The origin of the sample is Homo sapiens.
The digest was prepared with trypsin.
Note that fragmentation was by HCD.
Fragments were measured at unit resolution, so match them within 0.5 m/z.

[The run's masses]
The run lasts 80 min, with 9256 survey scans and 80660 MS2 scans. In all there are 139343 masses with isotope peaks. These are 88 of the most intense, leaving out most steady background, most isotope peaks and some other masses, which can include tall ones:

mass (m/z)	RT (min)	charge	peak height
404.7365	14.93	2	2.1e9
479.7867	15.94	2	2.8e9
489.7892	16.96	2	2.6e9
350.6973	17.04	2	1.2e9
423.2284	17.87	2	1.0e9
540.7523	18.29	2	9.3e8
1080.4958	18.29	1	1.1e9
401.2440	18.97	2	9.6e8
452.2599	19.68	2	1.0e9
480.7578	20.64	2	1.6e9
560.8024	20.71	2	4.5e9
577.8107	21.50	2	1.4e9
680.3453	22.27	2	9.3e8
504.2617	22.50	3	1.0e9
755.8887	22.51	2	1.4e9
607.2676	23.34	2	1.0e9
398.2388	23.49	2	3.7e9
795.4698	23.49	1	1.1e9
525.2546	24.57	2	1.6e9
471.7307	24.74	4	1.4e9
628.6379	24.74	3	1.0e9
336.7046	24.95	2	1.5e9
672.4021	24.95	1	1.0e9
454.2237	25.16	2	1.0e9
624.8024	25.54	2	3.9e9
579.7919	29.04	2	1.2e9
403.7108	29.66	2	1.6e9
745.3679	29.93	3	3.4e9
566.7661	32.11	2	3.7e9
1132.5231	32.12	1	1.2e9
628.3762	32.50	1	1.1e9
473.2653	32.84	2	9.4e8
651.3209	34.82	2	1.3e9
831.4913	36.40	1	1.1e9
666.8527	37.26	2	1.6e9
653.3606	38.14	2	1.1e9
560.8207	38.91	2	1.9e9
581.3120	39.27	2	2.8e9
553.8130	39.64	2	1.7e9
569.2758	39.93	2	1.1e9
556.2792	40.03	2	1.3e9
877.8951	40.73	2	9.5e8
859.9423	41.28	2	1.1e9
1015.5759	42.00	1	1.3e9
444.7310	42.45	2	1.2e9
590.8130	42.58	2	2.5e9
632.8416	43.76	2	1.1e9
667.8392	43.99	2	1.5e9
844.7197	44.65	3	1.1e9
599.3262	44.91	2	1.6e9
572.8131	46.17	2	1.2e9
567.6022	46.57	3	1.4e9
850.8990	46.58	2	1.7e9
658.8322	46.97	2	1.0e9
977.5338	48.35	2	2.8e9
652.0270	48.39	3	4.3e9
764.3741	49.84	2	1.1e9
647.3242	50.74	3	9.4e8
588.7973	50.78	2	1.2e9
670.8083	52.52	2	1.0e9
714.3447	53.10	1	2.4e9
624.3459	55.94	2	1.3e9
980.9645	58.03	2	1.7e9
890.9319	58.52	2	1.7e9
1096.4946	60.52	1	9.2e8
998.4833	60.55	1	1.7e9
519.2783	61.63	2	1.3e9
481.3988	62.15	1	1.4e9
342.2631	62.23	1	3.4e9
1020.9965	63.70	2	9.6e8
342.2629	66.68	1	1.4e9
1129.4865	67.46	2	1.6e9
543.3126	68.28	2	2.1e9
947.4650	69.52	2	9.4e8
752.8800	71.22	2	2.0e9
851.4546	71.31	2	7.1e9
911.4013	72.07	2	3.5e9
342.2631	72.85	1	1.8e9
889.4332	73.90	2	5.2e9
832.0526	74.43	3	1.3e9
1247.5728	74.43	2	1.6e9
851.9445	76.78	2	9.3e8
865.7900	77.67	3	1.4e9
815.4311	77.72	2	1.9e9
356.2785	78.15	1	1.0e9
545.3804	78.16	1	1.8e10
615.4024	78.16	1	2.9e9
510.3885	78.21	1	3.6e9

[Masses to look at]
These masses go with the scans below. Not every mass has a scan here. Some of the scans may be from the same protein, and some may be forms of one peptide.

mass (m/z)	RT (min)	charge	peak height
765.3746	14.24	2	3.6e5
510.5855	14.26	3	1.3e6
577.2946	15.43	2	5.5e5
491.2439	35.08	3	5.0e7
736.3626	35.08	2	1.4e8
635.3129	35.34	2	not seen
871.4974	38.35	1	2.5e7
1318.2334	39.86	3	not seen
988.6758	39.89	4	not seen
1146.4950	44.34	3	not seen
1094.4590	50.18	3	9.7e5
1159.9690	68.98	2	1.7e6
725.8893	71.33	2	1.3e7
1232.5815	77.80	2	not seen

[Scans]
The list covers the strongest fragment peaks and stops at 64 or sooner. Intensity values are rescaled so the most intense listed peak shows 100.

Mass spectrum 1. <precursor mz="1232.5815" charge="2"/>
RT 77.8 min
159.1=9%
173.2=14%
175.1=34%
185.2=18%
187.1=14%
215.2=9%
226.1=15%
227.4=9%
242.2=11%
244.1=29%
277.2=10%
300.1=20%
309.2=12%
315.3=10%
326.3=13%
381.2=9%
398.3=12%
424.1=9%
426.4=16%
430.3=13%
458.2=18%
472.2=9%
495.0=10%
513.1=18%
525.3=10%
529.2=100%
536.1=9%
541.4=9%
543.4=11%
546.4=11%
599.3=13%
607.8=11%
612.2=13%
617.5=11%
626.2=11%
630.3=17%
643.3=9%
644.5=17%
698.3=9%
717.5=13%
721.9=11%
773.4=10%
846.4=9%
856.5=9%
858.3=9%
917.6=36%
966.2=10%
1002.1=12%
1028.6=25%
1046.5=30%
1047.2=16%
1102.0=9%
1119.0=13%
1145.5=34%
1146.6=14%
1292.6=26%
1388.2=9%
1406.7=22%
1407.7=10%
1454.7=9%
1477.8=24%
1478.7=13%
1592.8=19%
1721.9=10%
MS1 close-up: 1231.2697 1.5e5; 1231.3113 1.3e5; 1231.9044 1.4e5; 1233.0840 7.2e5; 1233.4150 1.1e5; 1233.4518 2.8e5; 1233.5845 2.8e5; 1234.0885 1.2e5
Peak assignments: {"y1": 175.1, "b2": 185.2, "b3": 300.1, "y4": 458.2, "b6-H2O": 525.3, "y5": 529.2, "b6": 543.4, "y6 or b7": 644.5, "y7-NH3": 698.3, "y8": 846.4, "y9": 917.6, "y10-H2O": 1028.6, "y10": 1046.5, "y11": 1145.5, "y11 iso1": 1146.6, "y12": 1292.6, "y13": 1406.7, "y13 iso1": 1407.7, "y14": 1477.8, "y14 iso1": 1478.7, "y15": 1592.8, "y16": 1721.9}
Putative peptide: LADAGDTVEDANFVEAMADAGILR
Reliability: 99%
Alternatives: none

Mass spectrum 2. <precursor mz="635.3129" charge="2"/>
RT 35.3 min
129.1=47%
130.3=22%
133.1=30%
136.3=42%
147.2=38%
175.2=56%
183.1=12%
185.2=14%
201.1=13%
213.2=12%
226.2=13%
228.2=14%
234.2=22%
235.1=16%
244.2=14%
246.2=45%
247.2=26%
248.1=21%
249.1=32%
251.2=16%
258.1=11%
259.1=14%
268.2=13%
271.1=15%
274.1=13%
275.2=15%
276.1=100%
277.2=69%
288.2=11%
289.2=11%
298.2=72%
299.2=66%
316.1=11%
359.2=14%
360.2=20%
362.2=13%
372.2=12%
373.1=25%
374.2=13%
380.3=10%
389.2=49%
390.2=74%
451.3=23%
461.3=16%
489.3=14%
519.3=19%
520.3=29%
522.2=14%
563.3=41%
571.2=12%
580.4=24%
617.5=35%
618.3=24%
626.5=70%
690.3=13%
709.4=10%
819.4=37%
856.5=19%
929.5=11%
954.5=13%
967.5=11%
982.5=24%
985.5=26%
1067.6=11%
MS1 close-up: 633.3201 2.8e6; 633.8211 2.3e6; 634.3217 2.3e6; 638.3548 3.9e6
Peak assignments: {"imm. Y": 136.3, "y1": 175.2, "b2-NH3": 268.2, "y2": 288.2, "y3": 451.3, "y4-NH3": 563.3, "y4": 580.4, "precursor-H2O^2": 626.5, "b5": 690.3, "y5": 709.4, "b6": 819.4, "y6": 856.5, "a7": 954.5, "y7-H2O": 967.5, "b7": 982.5, "y7": 985.5, "a8": 1067.6}
Putative peptide: QREFEEYIR
Reliability: 99%
Alternatives: none

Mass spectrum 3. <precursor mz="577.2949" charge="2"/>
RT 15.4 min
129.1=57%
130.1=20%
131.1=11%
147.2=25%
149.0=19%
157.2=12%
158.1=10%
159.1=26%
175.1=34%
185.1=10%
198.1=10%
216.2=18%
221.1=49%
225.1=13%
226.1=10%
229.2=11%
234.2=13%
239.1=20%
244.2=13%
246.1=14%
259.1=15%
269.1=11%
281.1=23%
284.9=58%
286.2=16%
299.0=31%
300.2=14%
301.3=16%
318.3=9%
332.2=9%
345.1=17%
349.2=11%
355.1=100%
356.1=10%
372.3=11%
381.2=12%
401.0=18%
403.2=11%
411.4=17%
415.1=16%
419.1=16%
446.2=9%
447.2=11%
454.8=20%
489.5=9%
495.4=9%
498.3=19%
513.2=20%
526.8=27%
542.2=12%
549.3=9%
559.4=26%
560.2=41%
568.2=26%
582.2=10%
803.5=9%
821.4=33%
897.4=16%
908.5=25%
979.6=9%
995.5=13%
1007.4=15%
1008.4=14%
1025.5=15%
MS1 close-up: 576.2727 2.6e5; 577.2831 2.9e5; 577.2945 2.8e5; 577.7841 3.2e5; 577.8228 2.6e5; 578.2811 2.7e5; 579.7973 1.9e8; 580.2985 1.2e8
Peak assignments: {"y1-H2O": 129.1, "y1": 147.2, "a2": 229.2, "y2": 234.2, "b2-H2O": 239.1, "b3-NH3": 355.1, "b3-NH3 iso1": 356.1, "b3": 372.3, "y3": 381.2, "y4": 495.4, "precursor-H2O^2": 568.2, "y5": 582.2, "y8": 897.4, "b9": 1007.4, "y9": 1025.5}
Putative peptide: KQDTVSNFSK
Reliability: 99%
Alternatives: none

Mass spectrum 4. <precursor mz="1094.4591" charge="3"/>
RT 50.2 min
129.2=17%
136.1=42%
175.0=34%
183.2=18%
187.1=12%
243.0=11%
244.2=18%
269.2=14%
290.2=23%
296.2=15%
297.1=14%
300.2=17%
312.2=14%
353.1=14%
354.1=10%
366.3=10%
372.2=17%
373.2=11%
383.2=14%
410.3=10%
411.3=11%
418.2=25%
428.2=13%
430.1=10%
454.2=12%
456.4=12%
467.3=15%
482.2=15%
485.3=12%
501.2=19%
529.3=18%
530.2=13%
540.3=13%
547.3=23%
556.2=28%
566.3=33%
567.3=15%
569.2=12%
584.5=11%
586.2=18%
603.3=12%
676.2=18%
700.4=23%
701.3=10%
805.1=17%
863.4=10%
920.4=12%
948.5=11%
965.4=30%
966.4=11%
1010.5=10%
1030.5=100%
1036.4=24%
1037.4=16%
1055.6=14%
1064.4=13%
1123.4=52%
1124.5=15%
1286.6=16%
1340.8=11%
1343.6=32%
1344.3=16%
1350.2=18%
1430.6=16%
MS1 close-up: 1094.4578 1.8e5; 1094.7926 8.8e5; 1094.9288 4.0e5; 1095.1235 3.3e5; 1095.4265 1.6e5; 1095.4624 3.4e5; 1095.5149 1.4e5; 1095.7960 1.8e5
Peak assignments: {"b2": 129.2, "imm. Y": 136.1, "y1": 175.0, "b5-H2O": 410.3, "y3": 418.2, "b5": 428.2, "b6-H2O": 467.3, "b6": 485.3, "y4-H2O": 529.3, "y4": 547.3, "b7-H2O": 566.3, "b7-H2O iso1": 567.3, "b7": 584.5, "y5": 676.2, "y7": 965.4, "y7 iso1": 966.4, "y8": 1036.4, "y8 iso1": 1037.4, "y9": 1123.4, "y9 iso1": 1124.5, "y10": 1286.6, "y11": 1343.6, "y12": 1430.6}
Putative peptide: AGLGEGVPPGNYGNYGYANSGYSAC(+57.02)EEENER
Reliability: 99%
Alternatives: none

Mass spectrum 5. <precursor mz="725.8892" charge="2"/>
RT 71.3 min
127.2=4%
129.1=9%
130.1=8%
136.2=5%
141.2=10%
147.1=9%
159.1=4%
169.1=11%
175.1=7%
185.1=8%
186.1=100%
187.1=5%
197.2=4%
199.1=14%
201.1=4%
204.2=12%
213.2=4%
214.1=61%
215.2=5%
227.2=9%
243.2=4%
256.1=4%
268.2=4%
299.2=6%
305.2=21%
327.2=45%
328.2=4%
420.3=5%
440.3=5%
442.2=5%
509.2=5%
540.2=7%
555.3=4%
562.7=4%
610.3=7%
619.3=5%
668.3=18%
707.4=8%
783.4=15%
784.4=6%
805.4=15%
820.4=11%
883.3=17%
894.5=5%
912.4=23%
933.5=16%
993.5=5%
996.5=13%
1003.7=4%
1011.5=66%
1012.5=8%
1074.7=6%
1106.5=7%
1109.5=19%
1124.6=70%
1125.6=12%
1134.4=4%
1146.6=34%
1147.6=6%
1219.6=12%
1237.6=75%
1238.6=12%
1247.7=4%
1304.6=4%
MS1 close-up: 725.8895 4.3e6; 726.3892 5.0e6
Peak assignments: {"y1-H2O": 129.1, "y1": 147.1, "a2": 186.1, "b2-NH3": 197.2, "y2": 204.2, "b2": 214.1, "a3": 299.2, "y3": 305.2, "b3": 327.2, "y4": 420.3, "b4": 440.3, "y10^2": 562.7, "y11-H2O^2": 610.3, "y11^2": 619.3, "b6": 668.3, "y7": 783.4, "y7 iso1": 784.4, "b7": 805.4, "y8-H2O": 894.5, "y8": 912.4, "y9-H2O": 993.5, "a9": 1003.7, "y9": 1011.5, "y9 iso1": 1012.5, "y10-H2O": 1106.5, "y10": 1124.6, "y10 iso1": 1125.6, "b10": 1146.6, "b10 iso1": 1147.6, "y11-H2O or a11": 1219.6, "y11": 1237.6, "y11 iso1": 1238.6, "b11": 1247.7, "b12": 1304.6}
Putative peptide: NVLIVEDIIDTGK plus a sodium ion in place of a proton (+21.982 Da), site not determined
Reliability: 90%
Alternatives: none

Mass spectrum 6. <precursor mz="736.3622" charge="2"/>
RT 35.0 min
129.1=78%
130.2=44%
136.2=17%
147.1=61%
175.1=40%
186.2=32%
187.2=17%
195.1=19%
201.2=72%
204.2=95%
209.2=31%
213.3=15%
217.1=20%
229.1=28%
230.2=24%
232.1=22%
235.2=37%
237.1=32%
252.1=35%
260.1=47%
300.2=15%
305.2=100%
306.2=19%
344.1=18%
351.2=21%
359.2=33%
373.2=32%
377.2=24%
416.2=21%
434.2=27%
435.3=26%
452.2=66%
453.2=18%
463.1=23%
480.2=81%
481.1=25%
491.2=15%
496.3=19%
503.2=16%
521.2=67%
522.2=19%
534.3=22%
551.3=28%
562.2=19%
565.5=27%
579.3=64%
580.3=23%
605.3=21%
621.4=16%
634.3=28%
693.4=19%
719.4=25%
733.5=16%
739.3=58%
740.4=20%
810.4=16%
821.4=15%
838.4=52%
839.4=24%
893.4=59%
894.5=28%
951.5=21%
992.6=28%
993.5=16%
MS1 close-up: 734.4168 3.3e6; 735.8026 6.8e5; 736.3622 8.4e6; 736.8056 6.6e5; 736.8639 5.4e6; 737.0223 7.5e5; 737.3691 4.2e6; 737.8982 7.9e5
Peak assignments: {"y1-H2O": 129.1, "y1": 147.1, "y2-H2O": 186.2, "a2": 201.2, "y2": 204.2, "b2": 229.1, "y3": 305.2, "y4-H2O": 416.2, "y4": 434.2, "a4": 452.2, "b4-NH3": 463.1, "b4": 480.2, "b4 iso1": 481.1, "y5": 521.2, "y5 iso1": 522.2, "a5": 551.3, "b5-NH3": 562.2, "y10^2": 565.5, "b5": 579.3, "b5 iso1": 580.3, "y6": 634.3, "y7": 733.5, "b6": 739.3, "b6 iso1": 740.4, "a7": 810.4, "b7-NH3": 821.4, "b7": 838.4, "b7 iso1": 839.4, "y8": 893.4, "y8 iso1": 894.5, "b8": 951.5, "y9": 992.6, "y9 iso1": 993.5}
Putative peptide: DLNHVC(+57.02)VISETGK
Reliability: 99%
Alternatives: none

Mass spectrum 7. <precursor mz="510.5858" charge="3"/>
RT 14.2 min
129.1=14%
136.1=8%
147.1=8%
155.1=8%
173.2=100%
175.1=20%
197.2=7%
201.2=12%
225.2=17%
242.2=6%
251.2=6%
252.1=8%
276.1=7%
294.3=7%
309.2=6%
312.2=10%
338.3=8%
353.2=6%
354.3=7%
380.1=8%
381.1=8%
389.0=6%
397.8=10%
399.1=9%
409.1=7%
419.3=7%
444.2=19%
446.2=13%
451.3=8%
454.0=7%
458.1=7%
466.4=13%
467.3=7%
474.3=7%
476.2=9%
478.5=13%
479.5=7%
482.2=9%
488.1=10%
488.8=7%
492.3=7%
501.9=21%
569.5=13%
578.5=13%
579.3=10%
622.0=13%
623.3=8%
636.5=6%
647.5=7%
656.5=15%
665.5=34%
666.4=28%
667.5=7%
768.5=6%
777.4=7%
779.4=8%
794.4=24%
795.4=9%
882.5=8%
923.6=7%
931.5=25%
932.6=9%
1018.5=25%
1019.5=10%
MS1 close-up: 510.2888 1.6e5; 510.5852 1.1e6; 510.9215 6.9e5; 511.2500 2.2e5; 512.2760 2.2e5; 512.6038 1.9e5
Peak assignments: {"imm. Y": 136.1, "a2": 173.2, "y1": 175.1, "b2": 201.2, "y2": 338.3, "y6^2": 397.8, "y11^3": 444.2, "y3": 451.3, "y7^2": 466.4, "b9^2": 476.2, "y9-H2O^2": 569.5, "y9^2": 578.5, "y4": 579.3, "y10^2": 622.0, "y11-H2O^2": 656.5, "y11^2": 665.5, "y5": 666.4, "y5 iso1": 667.5, "y6": 794.4, "y6 iso1": 795.4, "y7": 931.5, "y7 iso1": 932.6, "y8": 1018.5, "y8 iso1": 1019.5}
Putative peptide: SLSSHSHQSQIYR
Reliability: 99%
Alternatives: none

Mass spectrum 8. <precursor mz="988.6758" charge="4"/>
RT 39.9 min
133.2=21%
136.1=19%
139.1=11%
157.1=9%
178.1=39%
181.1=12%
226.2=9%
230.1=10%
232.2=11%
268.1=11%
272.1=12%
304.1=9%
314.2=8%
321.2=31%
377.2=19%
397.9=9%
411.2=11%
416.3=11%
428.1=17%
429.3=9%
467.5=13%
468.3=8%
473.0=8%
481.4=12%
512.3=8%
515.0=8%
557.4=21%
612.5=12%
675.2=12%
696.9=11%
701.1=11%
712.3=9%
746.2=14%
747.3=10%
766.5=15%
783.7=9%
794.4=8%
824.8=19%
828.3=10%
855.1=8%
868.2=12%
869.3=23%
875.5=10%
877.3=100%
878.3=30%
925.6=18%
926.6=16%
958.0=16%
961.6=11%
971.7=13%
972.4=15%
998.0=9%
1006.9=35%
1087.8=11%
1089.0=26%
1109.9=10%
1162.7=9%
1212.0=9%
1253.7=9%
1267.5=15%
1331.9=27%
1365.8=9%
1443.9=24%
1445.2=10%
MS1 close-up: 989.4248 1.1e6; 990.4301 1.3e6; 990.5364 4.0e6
Peak assignments: {"a1": 133.2, "imm. Y": 136.1, "y1-H2O": 157.1, "y2": 272.1, "b2": 321.2, "y3-NH3": 411.2, "y3 or y7^2": 428.1, "b3": 468.3, "y4": 557.4, "y6": 783.7, "y16^2": 877.3, "y8": 925.6, "y18^2": 1006.9, "y23^2": 1267.5, "y26^2": 1443.9}
Putative peptide: C(+57.02)C(+57.02)FC(+57.02)GEDHPQQGSTLYC(+57.02)VPTSTNQAQAAPEERPR
Reliability: 90%
Alternatives: none

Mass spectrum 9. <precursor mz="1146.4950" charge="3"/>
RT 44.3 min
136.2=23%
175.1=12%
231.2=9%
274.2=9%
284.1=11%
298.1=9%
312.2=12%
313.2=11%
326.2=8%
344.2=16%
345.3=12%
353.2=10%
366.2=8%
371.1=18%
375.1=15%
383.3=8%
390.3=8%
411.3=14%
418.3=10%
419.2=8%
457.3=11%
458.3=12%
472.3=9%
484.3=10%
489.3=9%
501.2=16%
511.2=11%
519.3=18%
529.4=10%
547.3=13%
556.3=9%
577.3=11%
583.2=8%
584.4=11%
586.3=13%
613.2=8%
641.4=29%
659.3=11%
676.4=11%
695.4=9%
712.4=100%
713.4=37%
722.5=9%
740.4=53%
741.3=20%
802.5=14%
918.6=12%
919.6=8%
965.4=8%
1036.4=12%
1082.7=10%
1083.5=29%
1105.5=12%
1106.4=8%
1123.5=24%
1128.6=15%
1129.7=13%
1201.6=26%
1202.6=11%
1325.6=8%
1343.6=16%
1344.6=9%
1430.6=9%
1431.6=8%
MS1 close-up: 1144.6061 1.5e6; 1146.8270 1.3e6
Relative to scan 4, the neutral mass is about 156.11 Da heavier. The peaks in common include scan 4's y3, y4, y5, y7, y8, y9, y11 and y12. Shifted by that mass: that scan's b5 to 584.4 (b6 here), b6 to 641.4 (b7 here), b7 to 740.4 (b8 here).
Peak assignments: {"imm. Y": 136.2, "y1": 175.1, "y4^2": 274.2, "y3": 418.3, "y4": 547.3, "a6": 556.3, "b6": 584.4, "a7": 613.2, "b7": 641.4, "y5-NH3": 659.3, "y5": 676.4, "a8": 712.4, "b8-H2O": 722.5, "b8": 740.4, "b8 iso1": 741.3, "y16^2": 918.6, "y7": 965.4, "y8": 1036.4, "y9-H2O or b12": 1105.5, "y9": 1123.5, "b24^2": 1201.6, "y11": 1343.6, "y11 iso1": 1344.6, "y12": 1430.6, "y12 iso1": 1431.6}
Putative peptide: RAGLGEGVPPGNYGNYGYANSGYSAC(+57.02)EEENER
Reliability: 99%
Alternatives: none

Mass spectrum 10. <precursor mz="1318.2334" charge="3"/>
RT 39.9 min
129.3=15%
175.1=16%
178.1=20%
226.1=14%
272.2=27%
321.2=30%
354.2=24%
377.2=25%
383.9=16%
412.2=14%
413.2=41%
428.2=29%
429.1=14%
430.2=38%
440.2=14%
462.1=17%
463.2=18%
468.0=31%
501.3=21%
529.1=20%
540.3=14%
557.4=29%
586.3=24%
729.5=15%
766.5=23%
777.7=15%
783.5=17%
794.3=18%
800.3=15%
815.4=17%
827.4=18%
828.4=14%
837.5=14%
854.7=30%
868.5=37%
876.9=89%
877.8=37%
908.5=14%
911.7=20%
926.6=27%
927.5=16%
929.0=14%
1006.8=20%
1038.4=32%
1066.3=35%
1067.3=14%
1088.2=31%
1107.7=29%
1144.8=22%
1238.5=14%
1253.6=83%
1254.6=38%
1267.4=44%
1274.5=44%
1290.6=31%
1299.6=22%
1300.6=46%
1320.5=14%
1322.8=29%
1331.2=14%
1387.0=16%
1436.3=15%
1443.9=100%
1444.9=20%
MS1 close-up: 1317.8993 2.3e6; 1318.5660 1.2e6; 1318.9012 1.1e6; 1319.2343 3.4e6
Peak assignments: {"y1": 175.1, "y2": 272.2, "b2": 321.2, "y3": 428.2, "a3": 440.2, "b3": 468.0, "y4-NH3": 540.3, "y4": 557.4, "y6-NH3": 766.5, "y6": 783.5, "y7-NH3": 837.5, "y7": 854.7, "y16^2": 876.9, "y8-NH3": 908.5, "y17^2": 926.6, "y18^2": 1006.8, "b8": 1066.3, "b8 iso1": 1067.3, "y19^2": 1088.2, "y10-NH3": 1107.7, "y20^2": 1144.8, "y22^2": 1238.5, "y23^2": 1267.4, "b10-NH3": 1274.5, "y24^2": 1331.2, "y26^2": 1443.9}
Putative peptide: C(+57.02)C(+57.02)FC(+57.02)GEDHPQQGSTLYC(+57.02)VPTSTNQAQAAPEERPR isolated at M+1
Reliability: 99%
Alternatives: none

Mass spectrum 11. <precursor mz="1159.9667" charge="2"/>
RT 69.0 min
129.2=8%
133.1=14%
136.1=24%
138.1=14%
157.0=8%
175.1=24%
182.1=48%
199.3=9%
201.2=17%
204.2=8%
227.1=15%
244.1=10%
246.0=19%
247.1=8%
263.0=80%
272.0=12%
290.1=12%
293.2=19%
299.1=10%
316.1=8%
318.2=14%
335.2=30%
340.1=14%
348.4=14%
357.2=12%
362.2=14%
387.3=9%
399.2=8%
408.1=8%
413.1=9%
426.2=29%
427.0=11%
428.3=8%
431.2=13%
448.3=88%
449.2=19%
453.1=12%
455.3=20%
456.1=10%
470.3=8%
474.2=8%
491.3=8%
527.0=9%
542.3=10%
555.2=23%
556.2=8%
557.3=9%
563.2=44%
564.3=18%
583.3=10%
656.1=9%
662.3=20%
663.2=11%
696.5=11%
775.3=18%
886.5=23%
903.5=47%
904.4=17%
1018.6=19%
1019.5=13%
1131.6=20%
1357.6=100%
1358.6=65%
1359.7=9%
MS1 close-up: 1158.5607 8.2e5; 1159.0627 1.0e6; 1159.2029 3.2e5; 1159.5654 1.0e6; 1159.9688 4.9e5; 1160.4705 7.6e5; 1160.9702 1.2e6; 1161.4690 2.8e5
Peak assignments: {"imm. Y": 136.1, "y1-H2O": 157.0, "y1": 175.1, "b2": 263.0, "y2": 335.2, "b3-H2O": 408.1, "b3": 426.2, "b3 iso1": 427.0, "y3-NH3": 431.2, "y3": 448.3, "y3 iso1": 449.2, "b4": 555.2, "b4 iso1": 556.2, "y4": 563.2, "y4 iso1": 564.3, "y5": 662.3, "y5 iso1": 663.2, "y6": 775.3, "y7-NH3": 886.5, "y7": 903.5, "y7 iso1": 904.4, "y8": 1018.6, "y8 iso1": 1019.5, "y9": 1131.6, "y11": 1357.6, "y11 iso1": 1358.6}
Putative peptide: DM(+15.99)YEC(+57.02)SC(+57.02)PELDQLVDIC(+57.02)R
Reliability: 99%
Alternatives: none

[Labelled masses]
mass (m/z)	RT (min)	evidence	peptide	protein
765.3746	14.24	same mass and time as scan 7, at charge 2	SLSSHSHQSQIYR	SEC16A
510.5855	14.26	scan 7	SLSSHSHQSQIYR	SEC16A
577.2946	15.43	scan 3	KQDTVSNFSK	CRAT
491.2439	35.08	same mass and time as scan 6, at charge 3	DLNHVC(+57.02)VISETGK	HPRT1
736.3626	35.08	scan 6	DLNHVC(+57.02)VISETGK	HPRT1
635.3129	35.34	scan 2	QREFEEYIR	TCERG1
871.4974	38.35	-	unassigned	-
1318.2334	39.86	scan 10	C(+57.02)C(+57.02)FC(+57.02)GEDHPQQGSTLYC(+57.02)VPTSTNQAQAAPEERPR isolated at M+1	NR0B1
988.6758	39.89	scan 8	C(+57.02)C(+57.02)FC(+57.02)GEDHPQQGSTLYC(+57.02)VPTSTNQAQAAPEERPR	NR0B1
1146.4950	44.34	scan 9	RAGLGEGVPPGNYGNYGYANSGYSAC(+57.02)EEENER	BET1
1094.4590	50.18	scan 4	AGLGEGVPPGNYGNYGYANSGYSAC(+57.02)EEENER	BET1
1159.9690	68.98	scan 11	DM(+15.99)YEC(+57.02)SC(+57.02)PELDQLVDIC(+57.02)R	GALK2
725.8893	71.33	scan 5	NVLIVEDIIDTGK, carrying a sodium ion in place of a proton (+21.982 Da) at an undetermined site	HPRT1
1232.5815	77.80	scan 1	LADAGDTVEDANFVEAMADAGILR	LARS1

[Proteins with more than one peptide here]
- Scans 4 and 9: 2 peptides of BET1 homolog (BET1, O15155). These scans cover residues 3-34 of its 118 residues.
- Scans 5 and 6: 2 peptides of Hypoxanthine-guanine phosphoribosyltransferase (HPRT1, P00492). These scans cover residues 129-141 and 201-213 of its 218 residues.